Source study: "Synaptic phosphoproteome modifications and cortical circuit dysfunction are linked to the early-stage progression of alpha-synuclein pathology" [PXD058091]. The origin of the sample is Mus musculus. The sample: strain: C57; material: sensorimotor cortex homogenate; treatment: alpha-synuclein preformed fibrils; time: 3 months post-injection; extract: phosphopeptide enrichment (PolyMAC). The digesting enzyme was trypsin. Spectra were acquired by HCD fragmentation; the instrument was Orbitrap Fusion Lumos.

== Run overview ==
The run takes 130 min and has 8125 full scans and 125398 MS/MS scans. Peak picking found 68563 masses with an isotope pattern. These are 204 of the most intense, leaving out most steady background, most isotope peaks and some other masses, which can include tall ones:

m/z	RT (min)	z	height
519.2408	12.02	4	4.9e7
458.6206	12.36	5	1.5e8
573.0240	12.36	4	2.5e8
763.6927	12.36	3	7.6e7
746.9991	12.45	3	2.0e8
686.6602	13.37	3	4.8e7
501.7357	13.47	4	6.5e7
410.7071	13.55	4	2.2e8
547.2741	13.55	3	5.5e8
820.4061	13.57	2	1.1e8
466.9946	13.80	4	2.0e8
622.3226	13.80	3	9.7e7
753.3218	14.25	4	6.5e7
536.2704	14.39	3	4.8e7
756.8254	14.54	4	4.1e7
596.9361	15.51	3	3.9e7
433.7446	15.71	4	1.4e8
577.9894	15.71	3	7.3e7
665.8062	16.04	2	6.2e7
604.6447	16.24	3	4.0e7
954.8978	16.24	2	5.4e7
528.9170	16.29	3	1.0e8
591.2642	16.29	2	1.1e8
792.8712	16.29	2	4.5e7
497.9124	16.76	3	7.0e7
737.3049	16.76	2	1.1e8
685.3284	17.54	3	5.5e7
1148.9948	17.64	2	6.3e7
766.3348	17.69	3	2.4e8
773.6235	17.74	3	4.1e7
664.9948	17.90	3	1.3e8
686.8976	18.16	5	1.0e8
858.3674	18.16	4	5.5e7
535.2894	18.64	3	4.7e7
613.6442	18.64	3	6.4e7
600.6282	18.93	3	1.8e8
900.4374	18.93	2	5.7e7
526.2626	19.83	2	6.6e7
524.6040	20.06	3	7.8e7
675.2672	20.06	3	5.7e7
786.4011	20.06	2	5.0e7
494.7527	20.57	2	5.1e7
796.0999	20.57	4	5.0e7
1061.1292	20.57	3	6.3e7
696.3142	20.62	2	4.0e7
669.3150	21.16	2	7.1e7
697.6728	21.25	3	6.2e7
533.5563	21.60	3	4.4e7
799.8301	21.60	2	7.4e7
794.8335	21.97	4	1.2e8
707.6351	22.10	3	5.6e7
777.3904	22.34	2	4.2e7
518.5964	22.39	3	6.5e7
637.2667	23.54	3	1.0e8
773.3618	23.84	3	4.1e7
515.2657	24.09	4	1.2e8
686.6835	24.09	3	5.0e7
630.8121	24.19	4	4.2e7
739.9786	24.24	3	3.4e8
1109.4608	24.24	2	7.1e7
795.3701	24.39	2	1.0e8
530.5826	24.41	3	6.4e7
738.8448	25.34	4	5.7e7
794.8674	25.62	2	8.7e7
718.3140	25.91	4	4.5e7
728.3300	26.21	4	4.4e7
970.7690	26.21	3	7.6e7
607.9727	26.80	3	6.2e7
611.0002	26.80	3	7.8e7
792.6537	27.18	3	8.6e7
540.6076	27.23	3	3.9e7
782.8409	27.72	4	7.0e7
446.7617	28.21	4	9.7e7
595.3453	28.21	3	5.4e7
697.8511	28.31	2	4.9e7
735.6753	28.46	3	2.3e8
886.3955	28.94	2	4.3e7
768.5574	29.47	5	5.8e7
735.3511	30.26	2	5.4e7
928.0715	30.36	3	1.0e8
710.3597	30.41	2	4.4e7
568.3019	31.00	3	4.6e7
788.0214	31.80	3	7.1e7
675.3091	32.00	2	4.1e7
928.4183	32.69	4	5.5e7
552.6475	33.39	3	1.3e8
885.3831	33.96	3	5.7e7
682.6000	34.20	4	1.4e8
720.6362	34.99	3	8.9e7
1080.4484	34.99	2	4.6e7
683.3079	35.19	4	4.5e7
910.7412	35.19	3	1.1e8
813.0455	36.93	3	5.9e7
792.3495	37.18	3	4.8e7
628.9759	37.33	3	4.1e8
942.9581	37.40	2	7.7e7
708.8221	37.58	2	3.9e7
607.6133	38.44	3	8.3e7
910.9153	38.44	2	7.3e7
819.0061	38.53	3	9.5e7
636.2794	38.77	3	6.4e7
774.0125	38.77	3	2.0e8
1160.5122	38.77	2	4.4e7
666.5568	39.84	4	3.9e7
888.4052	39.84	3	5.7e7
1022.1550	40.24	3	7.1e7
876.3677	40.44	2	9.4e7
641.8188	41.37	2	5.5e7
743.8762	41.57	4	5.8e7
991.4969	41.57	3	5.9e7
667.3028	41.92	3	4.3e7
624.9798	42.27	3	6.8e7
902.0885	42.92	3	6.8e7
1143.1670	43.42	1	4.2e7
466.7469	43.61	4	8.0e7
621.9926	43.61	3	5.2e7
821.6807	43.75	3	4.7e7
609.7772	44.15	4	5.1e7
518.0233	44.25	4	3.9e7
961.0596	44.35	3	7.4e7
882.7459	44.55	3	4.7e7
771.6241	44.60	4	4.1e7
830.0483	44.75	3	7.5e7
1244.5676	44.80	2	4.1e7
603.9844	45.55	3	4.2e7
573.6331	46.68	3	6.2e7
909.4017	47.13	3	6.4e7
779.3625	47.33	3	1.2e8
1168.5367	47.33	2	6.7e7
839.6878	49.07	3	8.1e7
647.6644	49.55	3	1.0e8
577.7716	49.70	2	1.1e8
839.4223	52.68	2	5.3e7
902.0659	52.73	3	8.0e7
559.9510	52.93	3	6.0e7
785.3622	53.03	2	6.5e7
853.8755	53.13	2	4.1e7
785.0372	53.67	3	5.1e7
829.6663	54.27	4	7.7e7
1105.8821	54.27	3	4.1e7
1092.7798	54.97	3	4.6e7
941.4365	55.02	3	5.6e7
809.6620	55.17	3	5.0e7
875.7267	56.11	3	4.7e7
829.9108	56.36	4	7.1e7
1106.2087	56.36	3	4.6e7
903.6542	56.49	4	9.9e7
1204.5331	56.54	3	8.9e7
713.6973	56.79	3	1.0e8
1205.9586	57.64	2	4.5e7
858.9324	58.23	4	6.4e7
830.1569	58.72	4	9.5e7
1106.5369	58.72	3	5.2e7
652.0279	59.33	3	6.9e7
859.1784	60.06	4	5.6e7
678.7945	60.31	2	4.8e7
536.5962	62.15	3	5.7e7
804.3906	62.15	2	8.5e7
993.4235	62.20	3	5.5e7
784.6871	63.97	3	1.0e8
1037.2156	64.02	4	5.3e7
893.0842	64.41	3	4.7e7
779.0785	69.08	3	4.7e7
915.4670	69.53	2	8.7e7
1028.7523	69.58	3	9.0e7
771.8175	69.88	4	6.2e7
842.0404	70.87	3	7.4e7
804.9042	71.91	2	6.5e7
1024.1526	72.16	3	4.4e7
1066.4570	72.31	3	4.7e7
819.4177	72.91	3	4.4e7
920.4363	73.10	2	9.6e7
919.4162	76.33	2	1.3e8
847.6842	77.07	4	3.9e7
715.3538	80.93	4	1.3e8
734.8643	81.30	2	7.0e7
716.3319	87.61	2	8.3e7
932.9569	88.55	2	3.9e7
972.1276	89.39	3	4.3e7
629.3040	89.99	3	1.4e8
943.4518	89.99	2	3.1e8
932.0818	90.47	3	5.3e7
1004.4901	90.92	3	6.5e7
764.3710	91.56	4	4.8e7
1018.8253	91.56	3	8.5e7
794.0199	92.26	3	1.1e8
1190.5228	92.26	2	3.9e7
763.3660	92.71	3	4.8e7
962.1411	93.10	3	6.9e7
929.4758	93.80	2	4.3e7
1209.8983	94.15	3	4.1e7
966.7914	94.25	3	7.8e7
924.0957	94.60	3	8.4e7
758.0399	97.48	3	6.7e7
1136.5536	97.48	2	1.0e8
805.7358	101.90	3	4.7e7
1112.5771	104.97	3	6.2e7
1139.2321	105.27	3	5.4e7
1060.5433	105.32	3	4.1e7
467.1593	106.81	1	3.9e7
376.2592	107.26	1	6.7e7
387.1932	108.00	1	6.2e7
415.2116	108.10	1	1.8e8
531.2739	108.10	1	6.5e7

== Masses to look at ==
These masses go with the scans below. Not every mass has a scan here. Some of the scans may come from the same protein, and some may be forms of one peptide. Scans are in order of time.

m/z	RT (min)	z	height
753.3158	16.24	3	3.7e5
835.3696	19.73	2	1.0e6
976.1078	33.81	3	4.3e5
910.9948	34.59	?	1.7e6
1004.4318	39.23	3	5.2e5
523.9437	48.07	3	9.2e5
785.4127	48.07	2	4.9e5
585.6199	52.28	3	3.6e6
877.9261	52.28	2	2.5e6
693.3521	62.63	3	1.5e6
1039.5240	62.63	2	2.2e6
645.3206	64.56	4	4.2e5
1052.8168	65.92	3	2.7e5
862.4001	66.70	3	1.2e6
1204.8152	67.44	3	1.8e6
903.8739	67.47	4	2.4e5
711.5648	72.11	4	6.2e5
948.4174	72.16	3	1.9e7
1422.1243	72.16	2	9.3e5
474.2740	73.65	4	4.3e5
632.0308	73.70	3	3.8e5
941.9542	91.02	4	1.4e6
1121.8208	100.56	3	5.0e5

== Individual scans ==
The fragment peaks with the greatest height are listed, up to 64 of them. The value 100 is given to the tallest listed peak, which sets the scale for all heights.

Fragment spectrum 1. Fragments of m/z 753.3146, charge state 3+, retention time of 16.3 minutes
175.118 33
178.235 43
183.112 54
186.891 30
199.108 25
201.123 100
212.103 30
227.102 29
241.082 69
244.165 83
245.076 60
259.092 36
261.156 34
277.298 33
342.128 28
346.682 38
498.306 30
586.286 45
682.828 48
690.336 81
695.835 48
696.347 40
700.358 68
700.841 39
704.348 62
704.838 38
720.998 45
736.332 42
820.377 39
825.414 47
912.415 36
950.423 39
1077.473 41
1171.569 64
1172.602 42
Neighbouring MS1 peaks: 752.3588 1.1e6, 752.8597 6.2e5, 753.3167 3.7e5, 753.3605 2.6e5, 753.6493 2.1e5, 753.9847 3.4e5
Assignment: none found

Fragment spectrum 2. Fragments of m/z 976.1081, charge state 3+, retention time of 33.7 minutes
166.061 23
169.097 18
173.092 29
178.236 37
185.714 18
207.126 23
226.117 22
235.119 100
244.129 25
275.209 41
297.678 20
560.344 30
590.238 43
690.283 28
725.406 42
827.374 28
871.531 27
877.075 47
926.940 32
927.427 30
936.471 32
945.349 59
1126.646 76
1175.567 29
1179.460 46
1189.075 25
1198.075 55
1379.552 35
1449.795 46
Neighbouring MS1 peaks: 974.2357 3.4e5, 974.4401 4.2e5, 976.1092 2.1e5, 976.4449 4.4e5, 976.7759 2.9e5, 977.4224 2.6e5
Assignment: AEPHSEDDSRDAS(ph)PPEPASPTIGLDKK
Confidence: uncertain, 45%
Close rivals: AEPHS(ph)EDDSRDASPPEPASPTIGLDKK - outside chance, 5%; AEPHSEDDS(ph)RDASPPEPASPTIGLDKK - outside chance, 5%; anything else - uncertain, 45%
Fragment annotation, taking the likeliest candidate: a2 = 173.092; y2 = 275.209; y5 = 560.344; b13-H3PO4 2+ = 690.283; y14 2+ = 725.406; y8 = 871.531; y24 3+ = 877.075; y11 = 1126.646; b13-H3PO4 = 1379.552; y14 = 1449.795

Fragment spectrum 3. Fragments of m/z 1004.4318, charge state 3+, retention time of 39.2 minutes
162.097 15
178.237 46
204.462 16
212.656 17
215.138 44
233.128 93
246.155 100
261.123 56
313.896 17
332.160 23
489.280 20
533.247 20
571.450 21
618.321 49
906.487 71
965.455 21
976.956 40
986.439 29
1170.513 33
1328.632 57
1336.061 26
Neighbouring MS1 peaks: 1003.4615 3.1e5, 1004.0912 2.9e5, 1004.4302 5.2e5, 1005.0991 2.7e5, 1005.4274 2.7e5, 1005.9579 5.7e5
Assignment: ELPYASGAGDASDHSGS(ph)PEQQLDEKDAR selected as M+1
Confidence: outside chance, 35%
Close rivals: ELPYASGAGDASDHS(ph)GSPEQQLDEKDAR selected as M+1 - outside chance, 5%; ELPYAS(ph)GAGDASDHSGSPEQQLDEKDAR selected as M+1 - outside chance, 5%; ELPYASGAGDAS(ph)DHSGSPEQQLDEKDAR selected as M+1 - outside chance, 5%; anything else - uncertain, 50%
Fragment annotation, taking the likeliest candidate: a2 = 215.138; y2 = 246.155; internal-PYA = 332.160; y4 = 489.280; y5 = 618.321; y11 = 1328.632; y25 2+ = 1336.061

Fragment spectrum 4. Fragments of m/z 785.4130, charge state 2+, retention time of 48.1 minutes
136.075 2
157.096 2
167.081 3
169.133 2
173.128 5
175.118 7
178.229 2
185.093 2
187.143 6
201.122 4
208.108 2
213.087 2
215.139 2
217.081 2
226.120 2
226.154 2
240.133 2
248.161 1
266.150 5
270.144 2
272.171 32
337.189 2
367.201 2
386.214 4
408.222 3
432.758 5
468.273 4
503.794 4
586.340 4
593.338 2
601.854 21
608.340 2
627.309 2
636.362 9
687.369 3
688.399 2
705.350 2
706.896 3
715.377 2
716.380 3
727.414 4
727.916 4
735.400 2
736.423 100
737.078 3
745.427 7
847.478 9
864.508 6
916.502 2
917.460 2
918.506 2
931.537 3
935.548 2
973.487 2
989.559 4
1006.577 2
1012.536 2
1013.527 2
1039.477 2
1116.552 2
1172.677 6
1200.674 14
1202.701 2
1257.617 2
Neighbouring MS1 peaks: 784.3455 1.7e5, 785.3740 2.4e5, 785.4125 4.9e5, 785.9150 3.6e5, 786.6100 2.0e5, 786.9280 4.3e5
Assignment: SLS(ph)PVAAPPLREPR
Confidence: secure, 99%
Fragment annotation: a2 = 173.128; y1 = 175.118; b2 = 201.122; internal-AAP = 240.133; internal-APP = 266.150; b3-H3PO4 = 270.144; y2 = 272.171; internal-AAPP = 337.189; b4-H3PO4 = 367.201; y7 2+ = 432.758; y8 2+ = 468.273; y9 2+ = 503.794; y11-NH3 2+ = 593.338; y11 2+ = 601.854; b7-H3PO4 = 608.340; y12-H3PO4 2+ = 636.362; precursor-H3PO4 2+ = 736.423; y7-NH3 = 847.478; y7 = 864.508; y8-NH3 = 918.506; y8 = 935.548; y9-NH3 = 989.559; y9 = 1006.577; b10 = 1013.527; b12-H3PO4 = 1200.674; y11 = 1202.701

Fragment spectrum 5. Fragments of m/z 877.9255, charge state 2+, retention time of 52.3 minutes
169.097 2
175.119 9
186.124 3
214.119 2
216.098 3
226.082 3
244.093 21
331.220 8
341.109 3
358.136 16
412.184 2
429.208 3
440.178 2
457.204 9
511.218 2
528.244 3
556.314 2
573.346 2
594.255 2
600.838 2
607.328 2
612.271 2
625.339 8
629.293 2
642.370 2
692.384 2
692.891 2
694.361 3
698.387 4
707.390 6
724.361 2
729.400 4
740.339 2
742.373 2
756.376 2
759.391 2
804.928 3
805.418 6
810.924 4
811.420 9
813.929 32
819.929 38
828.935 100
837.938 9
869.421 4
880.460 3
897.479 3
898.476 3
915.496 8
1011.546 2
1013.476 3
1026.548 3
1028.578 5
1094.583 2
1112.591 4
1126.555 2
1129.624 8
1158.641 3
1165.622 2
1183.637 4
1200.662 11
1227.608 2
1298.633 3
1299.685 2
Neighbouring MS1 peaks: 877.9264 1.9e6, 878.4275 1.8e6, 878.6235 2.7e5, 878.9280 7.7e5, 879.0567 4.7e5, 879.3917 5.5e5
Assignment: NENVATLSVSS(ph)LERR
Confidence: probable, 90%
Close rivals: NENVATLSVS(ph)SLERR - outside chance, 5%
Fragment annotation, taking the likeliest candidate: y1 = 175.119; internal-NV-CO = 186.124; internal-NV = 214.119; a2 = 216.098; b2-H2O = 226.082; b2 = 244.093; y2 = 331.220; b3-NH3 = 341.109; b3 = 358.136; a4 = 429.208; b4-NH3 = 440.178; b4 = 457.204; b5-NH3 = 511.218; b5 = 528.244; y4 = 573.346; y11-H3PO4 2+ = 600.838; b6 = 629.293; y5-H3PO4 = 642.370; y13-H3PO4 2+ = 707.390; b7-H2O = 724.361; y6-H3PO4 = 729.400; y5 = 740.339; b7 = 742.373; y13 2+ = 756.376; precursor-H3PO4 2+ = 828.935; y8-H3PO4 = 915.496; y8 = 1013.476; y9-H3PO4 = 1028.578; y9 = 1126.555; y10-H3PO4 = 1129.624; y11-H3PO4 = 1200.662; y10 = 1227.608

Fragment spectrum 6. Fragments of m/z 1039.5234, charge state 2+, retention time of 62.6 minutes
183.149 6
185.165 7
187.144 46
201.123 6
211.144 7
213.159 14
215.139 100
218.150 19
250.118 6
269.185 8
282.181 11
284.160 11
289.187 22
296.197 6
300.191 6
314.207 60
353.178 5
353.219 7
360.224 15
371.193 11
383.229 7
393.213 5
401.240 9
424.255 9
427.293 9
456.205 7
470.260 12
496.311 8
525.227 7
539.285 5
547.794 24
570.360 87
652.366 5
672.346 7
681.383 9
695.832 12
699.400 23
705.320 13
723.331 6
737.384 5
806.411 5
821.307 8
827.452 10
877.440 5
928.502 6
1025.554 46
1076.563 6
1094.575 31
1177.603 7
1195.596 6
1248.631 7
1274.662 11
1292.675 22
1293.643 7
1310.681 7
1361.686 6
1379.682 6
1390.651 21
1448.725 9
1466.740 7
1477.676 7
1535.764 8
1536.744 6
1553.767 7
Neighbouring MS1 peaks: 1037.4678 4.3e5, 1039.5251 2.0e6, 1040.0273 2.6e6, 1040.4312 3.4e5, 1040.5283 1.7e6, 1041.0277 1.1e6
Assignment: TLVLSSSPTS(ph)PTQEPLAAAK
Confidence: secure, 99%
Fragment annotation: internal-PL-CO = 183.149; internal-LV-CO = 185.165; a2 = 187.144; y2-NH3 = 201.123; internal-PL = 211.144; internal-LV = 213.159; b2 = 215.139; y2 = 218.150; internal-PLA = 282.181; y3 = 289.187; b3-H2O = 296.197; internal-VLS = 300.191; b3 = 314.207; internal-PLAA = 353.219; y4 = 360.224; internal-PLAAA = 424.255; b4 = 427.293; internal-PTQE = 456.205; b5-H2O = 496.311; y11-H3PO4 2+ = 547.794; y6 = 570.360; y7-H2O = 681.383; y13 2+ = 695.832; y7 = 699.400; y8 = 827.452; y9 = 928.502; y10 = 1025.554; y11-H3PO4 = 1094.575; y13-H3PO4 = 1292.675; y13 = 1390.651; y15-H3PO4 = 1466.740; y14 = 1477.676; y16-H3PO4 = 1553.767

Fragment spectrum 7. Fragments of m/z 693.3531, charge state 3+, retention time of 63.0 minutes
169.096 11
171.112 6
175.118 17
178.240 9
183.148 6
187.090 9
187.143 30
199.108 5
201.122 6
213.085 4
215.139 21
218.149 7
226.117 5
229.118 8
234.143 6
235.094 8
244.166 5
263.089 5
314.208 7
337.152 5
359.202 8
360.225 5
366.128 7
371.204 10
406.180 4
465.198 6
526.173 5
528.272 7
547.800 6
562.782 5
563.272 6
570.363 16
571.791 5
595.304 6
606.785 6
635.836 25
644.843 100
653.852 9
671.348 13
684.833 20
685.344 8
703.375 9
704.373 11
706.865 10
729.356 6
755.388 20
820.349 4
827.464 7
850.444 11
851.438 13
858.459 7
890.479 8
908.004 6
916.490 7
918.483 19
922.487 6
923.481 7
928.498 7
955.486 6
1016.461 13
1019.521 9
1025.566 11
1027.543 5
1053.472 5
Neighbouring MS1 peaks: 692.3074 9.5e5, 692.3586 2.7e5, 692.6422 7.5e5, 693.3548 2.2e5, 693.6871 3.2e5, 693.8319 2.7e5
Same neutral mass as scan 6, at another charge and at about the same time. Shared peaks include scan 6's b2, b3, y2, y4, y6, y8, y9 and y10.
Assignment: TLVLSSSPTS(ph)PTQEPLAAAK
Confidence: uncertain, 55%
Close rivals: TLVLSSS(ph)PTSPTQEPLAAAK - outside chance, 20%; TLVLS(ph)SSPTSPTQEPLAAAK - outside chance, 5%; TLVLSS(ph)SPTSPTQEPLAAAK - outside chance, 5%; anything else - outside chance, 15%
Fragment annotation, taking the likeliest candidate: a2 = 187.143; y2-NH3 = 201.122; b2 = 215.139; y2 = 218.149; b3 = 314.208; y4 = 360.225; y11-H3PO4 2+ = 547.800; y6 = 570.363; y8 = 827.464; y9 = 928.498; y10 = 1025.566; b10 = 1053.472

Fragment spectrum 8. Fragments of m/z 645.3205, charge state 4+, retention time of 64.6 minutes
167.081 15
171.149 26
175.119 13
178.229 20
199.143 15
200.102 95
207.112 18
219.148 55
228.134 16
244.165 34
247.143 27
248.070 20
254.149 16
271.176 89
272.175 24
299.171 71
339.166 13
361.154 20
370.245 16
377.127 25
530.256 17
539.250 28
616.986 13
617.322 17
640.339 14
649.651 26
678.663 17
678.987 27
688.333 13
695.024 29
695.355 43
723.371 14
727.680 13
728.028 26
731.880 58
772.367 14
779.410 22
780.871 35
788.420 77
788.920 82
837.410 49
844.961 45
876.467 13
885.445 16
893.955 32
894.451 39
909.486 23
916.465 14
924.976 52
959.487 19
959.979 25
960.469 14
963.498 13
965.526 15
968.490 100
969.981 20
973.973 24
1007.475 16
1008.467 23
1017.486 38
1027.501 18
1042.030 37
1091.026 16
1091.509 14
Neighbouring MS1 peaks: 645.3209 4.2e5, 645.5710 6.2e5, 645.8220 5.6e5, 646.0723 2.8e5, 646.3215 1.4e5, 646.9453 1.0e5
Assignment: AGAVVFSC(cam)LIANRPDGNS(ph)RPATPK
Confidence: favoured, 70%
Close rivals: AGAVVFSC(cam)LIANRPDGNSRPAT(ph)PK - outside chance, 20%
Fragment annotation, taking the likeliest candidate: internal-VV-CO = 171.149; internal-VV = 199.143; b3 = 200.102; internal-VF-CO = 219.148; internal-GAV = 228.134; y2 = 244.165; internal-VF = 247.143; internal-SC(cam) = 248.070; a4 = 271.176; b4 = 299.171; internal-SC(cam)L = 361.154; y17 3+ = 649.651; y18 3+ = 678.663; y12 2+ = 688.333; y19 3+ = 727.680; y14-H3PO4 2+ = 731.880; y14-NH3 2+ = 772.367; y14 2+ = 780.871; y15-H3PO4 2+ = 788.420; y15-H3PO4 2+ isotope = 788.920; y15 2+ = 837.410; y16-H3PO4 2+ = 844.961; y16-NH3 2+ = 885.445; y16 2+ = 893.955; y16 2+ isotope = 894.451; y9-H3PO4 = 909.486; y17-H3PO4 2+ = 924.976; y18-H3PO4 2+ = 968.490; y17 2+ = 973.973; y9 = 1007.475; y18-H2O 2+ = 1008.467; y18 2+ = 1017.486; y19-H3PO4 2+ = 1042.030; y19 2+ = 1091.026

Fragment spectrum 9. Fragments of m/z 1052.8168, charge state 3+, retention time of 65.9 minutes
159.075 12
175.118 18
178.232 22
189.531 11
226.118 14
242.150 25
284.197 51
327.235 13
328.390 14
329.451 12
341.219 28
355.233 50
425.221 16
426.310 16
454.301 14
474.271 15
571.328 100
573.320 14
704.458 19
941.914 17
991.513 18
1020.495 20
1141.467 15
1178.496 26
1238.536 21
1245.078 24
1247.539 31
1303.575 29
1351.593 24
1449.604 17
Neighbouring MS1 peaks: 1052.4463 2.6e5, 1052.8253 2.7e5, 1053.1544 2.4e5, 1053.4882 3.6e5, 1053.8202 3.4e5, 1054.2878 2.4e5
Assignment: LGLAVIHGEAQC(cam)TELDMDDGRHS(ph)PPMVK
Confidence: probable, 85%
Close rivals: anything else - outside chance, 15%
Fragment annotation: internal-GLA = 242.150; b3 = 284.197; internal-GLAV = 341.219; b4 = 355.233; internal-PPMV = 425.221; a5 = 426.310; b5 = 454.301; y4 = 474.271; y5 = 571.328; b7 = 704.458; y12 = 1449.604

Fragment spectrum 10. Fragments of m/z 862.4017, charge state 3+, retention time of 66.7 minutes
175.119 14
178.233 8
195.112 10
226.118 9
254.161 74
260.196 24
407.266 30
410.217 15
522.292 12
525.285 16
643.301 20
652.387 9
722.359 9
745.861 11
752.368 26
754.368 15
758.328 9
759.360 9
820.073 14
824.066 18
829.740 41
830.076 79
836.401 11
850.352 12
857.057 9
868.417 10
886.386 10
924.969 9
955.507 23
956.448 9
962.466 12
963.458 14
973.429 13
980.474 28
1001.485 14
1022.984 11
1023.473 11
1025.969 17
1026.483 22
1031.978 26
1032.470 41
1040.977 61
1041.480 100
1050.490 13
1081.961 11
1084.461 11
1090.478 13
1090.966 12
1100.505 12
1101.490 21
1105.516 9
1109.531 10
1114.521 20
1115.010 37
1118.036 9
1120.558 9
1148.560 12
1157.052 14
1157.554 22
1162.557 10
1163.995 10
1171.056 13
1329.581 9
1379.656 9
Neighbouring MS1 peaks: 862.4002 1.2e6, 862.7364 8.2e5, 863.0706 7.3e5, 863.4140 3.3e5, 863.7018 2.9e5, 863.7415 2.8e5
Assignment: RPSS(ph)LNDLDQSQDEREIDFLK
Confidence: uncertain, 55%
Close rivals: RPS(ph)SLNDLDQSQDEREIDFLK - uncertain, 45%
Fragment annotation, taking the likeliest candidate: b2 = 254.161; y2 = 260.196; y3 = 407.266; b4-H3PO4 = 410.217; y4 = 522.292; y8 2+ = 525.285; y12-NH3 2+ = 745.861; b7-H3PO4 = 752.368; y12 2+ = 754.368; precursor-H3PO4 3+ = 829.740; precursor-H3PO4 3+ isotope = 830.076; b7 = 850.352; y14 2+ = 868.417; b9-H3PO4 = 980.474; b17 2+ = 1032.470; b18-H3PO4 2+ = 1040.977; b18-H3PO4 2+ isotope = 1041.480; b19-H3PO4 2+ = 1114.521; b20-H3PO4 2+ = 1171.056; y11 = 1379.656

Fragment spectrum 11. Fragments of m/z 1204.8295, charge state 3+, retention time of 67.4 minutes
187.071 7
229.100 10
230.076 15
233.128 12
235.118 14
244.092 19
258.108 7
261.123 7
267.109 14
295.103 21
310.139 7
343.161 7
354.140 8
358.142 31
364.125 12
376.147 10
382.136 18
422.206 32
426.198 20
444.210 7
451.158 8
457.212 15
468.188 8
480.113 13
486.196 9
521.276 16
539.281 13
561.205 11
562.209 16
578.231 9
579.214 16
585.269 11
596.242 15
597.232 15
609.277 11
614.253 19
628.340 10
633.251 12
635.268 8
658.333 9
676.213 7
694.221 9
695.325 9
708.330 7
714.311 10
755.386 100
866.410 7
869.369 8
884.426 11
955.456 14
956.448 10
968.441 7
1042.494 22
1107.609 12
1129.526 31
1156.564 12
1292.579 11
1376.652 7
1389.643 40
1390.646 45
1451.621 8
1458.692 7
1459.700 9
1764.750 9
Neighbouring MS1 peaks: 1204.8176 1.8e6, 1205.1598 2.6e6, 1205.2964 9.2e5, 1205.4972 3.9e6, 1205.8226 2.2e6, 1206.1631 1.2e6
Assignment: QGS(ph)GSSQPMEVQEGYGFGSDDPYSSAEPHVSGMK
Confidence: uncertain, 55%
Close rivals: QGSGS(ph)SQPMEVQEGYGFGSDDPYSSAEPHVSGMK - outside chance, 30%; QGSGSS(ph)QPMEVQEGYGFGSDDPYSSAEPHVSGMK - outside chance, 5%
Fragment annotation, taking the likeliest candidate: y2-NH3 = 261.123; internal-PME = 358.142; internal-DPY = 376.147; y4 = 422.206; internal-PMEV = 457.212; b5-NH3 = 480.113; b6-H3PO4 = 486.196; y5 = 521.276; internal-PMEVQ = 585.269; internal-PHVSGM = 609.277; b7-H3PO4 = 614.253; internal-PYSSAE = 635.268; y6 = 658.333; b7-H2O = 694.221; y13 2+ = 695.325; internal-PMEVQE = 714.311; y7 = 755.386; y8-H2O = 866.410; y8 = 884.426; y9 = 955.456; y10 = 1042.494; y11 = 1129.526; y12 = 1292.579; y13 = 1389.643; y13 isotope = 1390.646

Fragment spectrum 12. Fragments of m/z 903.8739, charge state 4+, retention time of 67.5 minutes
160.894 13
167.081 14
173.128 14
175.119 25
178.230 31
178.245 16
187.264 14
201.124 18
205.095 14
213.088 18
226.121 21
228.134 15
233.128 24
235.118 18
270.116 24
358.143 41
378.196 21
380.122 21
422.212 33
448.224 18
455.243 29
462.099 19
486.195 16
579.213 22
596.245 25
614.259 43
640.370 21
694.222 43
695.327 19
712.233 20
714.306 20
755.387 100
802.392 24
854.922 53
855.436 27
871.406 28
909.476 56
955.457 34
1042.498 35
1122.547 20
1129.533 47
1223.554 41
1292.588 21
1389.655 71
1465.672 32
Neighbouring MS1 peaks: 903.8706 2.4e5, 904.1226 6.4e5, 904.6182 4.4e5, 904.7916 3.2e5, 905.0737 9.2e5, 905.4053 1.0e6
Assignment: QGSGS(ph)SQPMEVQEGYGFGSDDPYSSAEPHVSGMK
Confidence: uncertain, 40%
Close rivals: QGS(ph)GSSQPMEVQEGYGFGSDDPYSSAEPHVSGMK - outside chance, 35%; QGSGSS(ph)QPMEVQEGYGFGSDDPYSSAEPHVSGMK - outside chance, 10%
Fragment annotation, taking the likeliest candidate: internal-PME = 358.143; y7 2+ = 378.196; y4 = 422.212; b6-H3PO4 = 486.195; b7-H3PO4 = 614.259; b7-H2O = 694.222; y13 2+ = 695.327; b7 = 712.233; y7 = 755.387; y9 = 955.457; y10 = 1042.498; y11 = 1129.533; y12 = 1292.588; y13 = 1389.655

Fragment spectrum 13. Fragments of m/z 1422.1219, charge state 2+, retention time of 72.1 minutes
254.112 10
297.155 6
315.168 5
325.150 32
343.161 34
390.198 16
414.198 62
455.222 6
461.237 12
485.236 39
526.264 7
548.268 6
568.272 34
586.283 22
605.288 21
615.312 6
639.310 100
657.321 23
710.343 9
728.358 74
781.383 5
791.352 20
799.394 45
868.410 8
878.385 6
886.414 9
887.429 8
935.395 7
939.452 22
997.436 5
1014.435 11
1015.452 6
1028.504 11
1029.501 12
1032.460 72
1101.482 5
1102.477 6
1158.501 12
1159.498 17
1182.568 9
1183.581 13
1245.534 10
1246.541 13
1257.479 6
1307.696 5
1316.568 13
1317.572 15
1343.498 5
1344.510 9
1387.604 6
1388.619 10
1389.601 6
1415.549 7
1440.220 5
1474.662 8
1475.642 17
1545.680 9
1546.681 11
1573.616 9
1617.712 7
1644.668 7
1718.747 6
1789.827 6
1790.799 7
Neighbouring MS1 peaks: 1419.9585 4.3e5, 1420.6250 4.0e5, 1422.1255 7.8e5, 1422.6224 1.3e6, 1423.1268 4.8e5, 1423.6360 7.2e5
Assignment: (ac)-AASAAATAAASAATAASAASGS(ph)PGSGEGSAGGEK
Confidence: secure, 98%
Fragment annotation: b3-H2O = 254.112; y3-H2O = 315.168; b4-H2O = 325.150; b4 = 343.161; y4 = 390.198; b5 = 414.198; y5 = 461.237; b6 = 485.236; y6 = 548.268; b7-H2O = 568.272; b7 = 586.283; y7 = 605.288; b8-H2O = 639.310; b8 = 657.321; b9-H2O = 710.343; b9 = 728.358; b10-H2O = 781.383; y9 = 791.352; b10 = 799.394; b11-H2O = 868.410; y10 = 878.385; b12-H2O = 939.452; b13 = 1028.504; b13 isotope = 1029.501; y12 = 1032.460; y13-H3PO4 = 1101.482; y13-H3PO4 isotope = 1102.477; y14-H3PO4 = 1158.501; y14-H3PO4 isotope = 1159.498; b15-H2O = 1182.568; b15-H2O isotope = 1183.581; y15-H3PO4 = 1245.534; y15-H3PO4 isotope = 1246.541; y16-H3PO4 = 1316.568; y16-H3PO4 isotope = 1317.572; y17-H3PO4 = 1387.604; y19-H3PO4 = 1545.680; y19-H3PO4 isotope = 1546.681

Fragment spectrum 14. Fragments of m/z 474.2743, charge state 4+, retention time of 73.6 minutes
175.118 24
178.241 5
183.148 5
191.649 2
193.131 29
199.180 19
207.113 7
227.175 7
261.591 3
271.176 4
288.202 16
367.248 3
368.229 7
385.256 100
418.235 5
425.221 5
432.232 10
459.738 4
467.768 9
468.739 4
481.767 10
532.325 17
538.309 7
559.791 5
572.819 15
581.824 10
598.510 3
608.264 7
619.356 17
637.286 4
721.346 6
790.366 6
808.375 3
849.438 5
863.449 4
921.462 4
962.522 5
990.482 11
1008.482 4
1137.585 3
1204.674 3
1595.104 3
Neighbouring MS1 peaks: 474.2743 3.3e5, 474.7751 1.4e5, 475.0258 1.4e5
Assignment: IIKPC(cam)NHVLSLSFPIR
Confidence: secure, 99%
Fragment annotation: y1 = 175.118; y3 2+ = 193.131; a2 = 199.180; b2 = 227.175; y2-NH3 = 271.176; y2 = 288.202; y3-NH3 = 368.229; y3 = 385.256; b7 2+ = 432.232; b8 2+ = 481.767; y4 = 532.325; b9 2+ = 538.309; b10-H2O 2+ = 572.819; b10 2+ = 581.824; internal-PC(cam)NHV = 608.264; y5 = 619.356; internal-PC(cam)NHVL = 721.346; b7 = 863.449; b8 = 962.522

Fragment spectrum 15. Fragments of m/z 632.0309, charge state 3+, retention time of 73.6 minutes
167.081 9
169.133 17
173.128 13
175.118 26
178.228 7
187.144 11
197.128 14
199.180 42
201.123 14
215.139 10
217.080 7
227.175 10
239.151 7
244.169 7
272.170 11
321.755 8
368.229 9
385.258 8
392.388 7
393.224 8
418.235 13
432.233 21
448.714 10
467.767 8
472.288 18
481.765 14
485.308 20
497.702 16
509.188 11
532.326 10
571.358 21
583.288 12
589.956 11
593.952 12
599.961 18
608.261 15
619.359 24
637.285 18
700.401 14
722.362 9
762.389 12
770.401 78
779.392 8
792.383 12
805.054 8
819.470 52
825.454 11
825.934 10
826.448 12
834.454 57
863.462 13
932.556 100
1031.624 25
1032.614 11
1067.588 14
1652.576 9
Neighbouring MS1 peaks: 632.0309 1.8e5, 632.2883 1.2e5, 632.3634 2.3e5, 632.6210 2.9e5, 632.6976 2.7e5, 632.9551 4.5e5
Same neutral mass as scan 14, in a different charge state and at about the same time. Shared peaks include scan 14's b2, b7, b7 2+, b8 2+, y1, y3, y4 and y5.
Assignment: IIKPC(cam)NHVLSLSFPIR
Confidence: secure, 99%
Fragment annotation: b3-H2O 2+ = 169.133; internal-LS-CO = 173.128; y1 = 175.118; a2 = 199.180; internal-LS = 201.123; b2 = 227.175; y3-NH3 = 368.229; y3 = 385.258; b7 2+ = 432.233; b8 2+ = 481.765; y4 = 532.326; internal-PC(cam)NHV = 608.261; y5 = 619.359; y13 2+ = 770.401; y7 = 819.470; y14-H2O 2+ = 825.454; y14-NH3 2+ = 825.934; y14 2+ = 834.454; b7 = 863.462; y8 = 932.556; y9 = 1031.624

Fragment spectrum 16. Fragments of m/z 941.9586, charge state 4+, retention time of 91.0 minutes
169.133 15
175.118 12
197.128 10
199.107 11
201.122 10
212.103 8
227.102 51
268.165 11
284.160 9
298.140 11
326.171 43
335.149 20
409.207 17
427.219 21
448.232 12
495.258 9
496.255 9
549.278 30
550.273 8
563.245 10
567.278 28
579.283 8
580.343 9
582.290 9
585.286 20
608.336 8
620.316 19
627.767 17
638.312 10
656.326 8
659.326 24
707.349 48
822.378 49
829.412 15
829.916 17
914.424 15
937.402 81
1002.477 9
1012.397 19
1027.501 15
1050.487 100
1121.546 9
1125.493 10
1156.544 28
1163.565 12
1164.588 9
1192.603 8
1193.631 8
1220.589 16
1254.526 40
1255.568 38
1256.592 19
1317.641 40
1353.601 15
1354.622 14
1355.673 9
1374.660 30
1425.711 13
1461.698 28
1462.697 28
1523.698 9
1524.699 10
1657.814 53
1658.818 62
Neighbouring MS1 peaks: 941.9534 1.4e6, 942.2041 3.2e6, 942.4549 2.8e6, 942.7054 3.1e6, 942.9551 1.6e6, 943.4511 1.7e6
Assignment: LAS(ph)PSGSTSSGLEVVAPEVTSAPVSGPGILDDSATIC(cam)R
Confidence: uncertain, 45%
Close rivals: LASPS(ph)GSTSSGLEVVAPEVTSAPVSGPGILDDSATIC(cam)R - outside chance, 15%; LASPSGSTS(ph)SGLEVVAPEVTSAPVSGPGILDDSATIC(cam)R - outside chance, 10%; LASPSGSTSS(ph)GLEVVAPEVTSAPVSGPGILDDSATIC(cam)R - outside chance, 10%; anything else - outside chance, 20%
Fragment annotation, taking the likeliest candidate: internal-PV-CO = 169.133; y1 = 175.118; internal-PV = 197.128; internal-PE-CO = 199.107; internal-VT = 201.122; internal-GPG = 212.103; internal-PE = 227.102; internal-VAP = 268.165; internal-PVS = 284.160; internal-APE = 298.140; internal-PEV = 326.171; y2 = 335.149; internal-PEVT = 427.219; y3 = 448.232; b6-H3PO4 = 495.258; y4 = 549.278; y10 2+ = 582.290; internal-PEVTSA = 585.286; y5 = 620.316; y12 2+ = 659.326; y6 = 707.349; y7 = 822.378; y16 2+ = 829.412; y16 2+ isotope = 829.916; b11-H3PO4 = 914.424; y8 = 937.402; b11 = 1012.397; b12-H3PO4 = 1027.501; y9 = 1050.487; y22 2+ = 1121.546; b12 = 1125.493; b13-H3PO4 = 1156.544; y10 = 1163.565; y11 = 1220.589; b13 = 1254.526; y12 = 1317.641; b14 = 1353.601; y13 = 1374.660; b16-H3PO4 = 1425.711; y14 = 1461.698; y14 isotope = 1462.697; b16 = 1523.698; b16 isotope = 1524.699; y16 = 1657.814; y34 2+ = 1658.818

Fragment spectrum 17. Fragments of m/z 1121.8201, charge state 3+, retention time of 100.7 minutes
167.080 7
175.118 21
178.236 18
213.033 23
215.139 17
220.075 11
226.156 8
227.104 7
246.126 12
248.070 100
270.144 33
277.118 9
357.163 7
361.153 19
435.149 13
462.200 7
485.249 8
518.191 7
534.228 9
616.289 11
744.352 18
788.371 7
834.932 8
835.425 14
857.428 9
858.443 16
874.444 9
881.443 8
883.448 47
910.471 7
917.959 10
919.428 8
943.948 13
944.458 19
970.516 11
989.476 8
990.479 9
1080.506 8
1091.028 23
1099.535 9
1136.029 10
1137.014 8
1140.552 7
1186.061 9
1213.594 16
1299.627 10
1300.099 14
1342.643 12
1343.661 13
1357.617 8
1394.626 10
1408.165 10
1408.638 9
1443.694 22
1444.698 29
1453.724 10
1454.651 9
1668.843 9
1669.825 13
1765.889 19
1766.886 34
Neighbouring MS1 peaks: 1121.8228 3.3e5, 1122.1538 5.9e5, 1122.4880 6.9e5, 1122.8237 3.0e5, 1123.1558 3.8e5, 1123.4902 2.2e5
Assignment: SC(cam)LTN(deam)GFDVFEC(cam)S(ph)PPKTENELLQMFYR
Confidence: favoured, 75%
Close rivals: SC(cam)LTNGFDVFEC(cam)S(ph)PPKTENELLQMFYR selected as M+1 - outside chance, 15%
Fragment annotation, taking the likeliest candidate: y1 = 175.118; internal-LT = 215.139; a2 = 220.075; internal-PK = 226.156; b2 = 248.070; internal-FE = 277.118; b3 = 361.153; internal-N(deam)GFD = 435.149; b4 = 462.200; y3 = 485.249; y4 = 616.289; y5 = 744.352; y6 = 857.428; y14-H2O 2+ = 874.444; y14 2+ = 883.448; y15-H3PO4 2+ = 917.959; y7 = 970.516; y18-H3PO4 2+ = 1136.029; y9 = 1213.594; y10 = 1342.643; y11 = 1443.694; y11 isotope = 1444.698; y13 = 1668.843; y14 = 1765.889; y14 isotope = 1766.886

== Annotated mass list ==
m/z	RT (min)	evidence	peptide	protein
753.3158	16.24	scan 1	no label	-
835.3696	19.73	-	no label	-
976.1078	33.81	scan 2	AEPHSEDDSRDAS(ph)PPEPASPTIGLDKK (only a guess)	Samd14, if the peptide is right
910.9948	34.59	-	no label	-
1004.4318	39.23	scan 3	ELPYASGAGDASDHSGS(ph)PEQQLDEKDAR selected as M+1 (only a guess)	Jakmip3, if the peptide is right
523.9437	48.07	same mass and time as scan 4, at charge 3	SLS(ph)PVAAPPLREPR	Rbm15b
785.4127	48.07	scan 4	SLS(ph)PVAAPPLREPR	Rbm15b
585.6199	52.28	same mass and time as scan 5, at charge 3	NENVATLSVSS(ph)LERR (site uncertain)	Adgrb1
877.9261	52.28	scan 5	NENVATLSVSS(ph)LERR (site uncertain)	Adgrb1
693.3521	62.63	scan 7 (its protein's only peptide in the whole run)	TLVLSSSPTS(ph)PTQEPLAAAK (site uncertain)	Rab3ip (rests on one peptide)
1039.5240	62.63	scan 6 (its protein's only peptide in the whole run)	TLVLSSSPTS(ph)PTQEPLAAAK	Rab3ip (rests on one peptide)
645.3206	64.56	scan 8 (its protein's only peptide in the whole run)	AGAVVFSC(cam)LIANRPDGNS(ph)RPATPK (site uncertain)	Scaper (rests on one peptide)
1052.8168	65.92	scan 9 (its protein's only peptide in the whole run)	LGLAVIHGEAQC(cam)TELDMDDGRHS(ph)PPMVK	Prpsap1 (rests on one peptide)
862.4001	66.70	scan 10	RPSS(ph)LNDLDQSQDEREIDFLK (site uncertain)	Jakmip3
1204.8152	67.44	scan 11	QGS(ph)GSSQPMEVQEGYGFGSDDPYSSAEPHVSGMK (site uncertain)	Trim28
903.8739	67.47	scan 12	QGSGS(ph)SQPMEVQEGYGFGSDDPYSSAEPHVSGMK (site uncertain)	Trim28
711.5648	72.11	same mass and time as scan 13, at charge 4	(ac)-AASAAATAAASAATAASAASGS(ph)PGSGEGSAGGEK	Trim28
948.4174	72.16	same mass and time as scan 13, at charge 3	(ac)-AASAAATAAASAATAASAASGS(ph)PGSGEGSAGGEK	Trim28
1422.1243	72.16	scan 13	(ac)-AASAAATAAASAATAASAASGS(ph)PGSGEGSAGGEK	Trim28
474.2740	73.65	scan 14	IIKPC(cam)NHVLSLSFPIR	Glud1
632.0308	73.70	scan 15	IIKPC(cam)NHVLSLSFPIR	Glud1
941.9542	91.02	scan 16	LAS(ph)PSGSTSSGLEVVAPEVTSAPVSGPGILDDSATIC(cam)R (site uncertain)	Trim28
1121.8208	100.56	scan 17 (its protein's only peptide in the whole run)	SC(cam)LTN(deam)GFDVFEC(cam)S(ph)PPKTENELLQMFYR (uncertain)	Coro2a (rests on one peptide)

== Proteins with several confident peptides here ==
- Scans 11, 12, 13 and 16: 3 peptides of Transcription intermediary factor 1-beta (Trim28, Q62318). These scans cover residues 2-35, 436-469 and 592-629 of its 834 residues.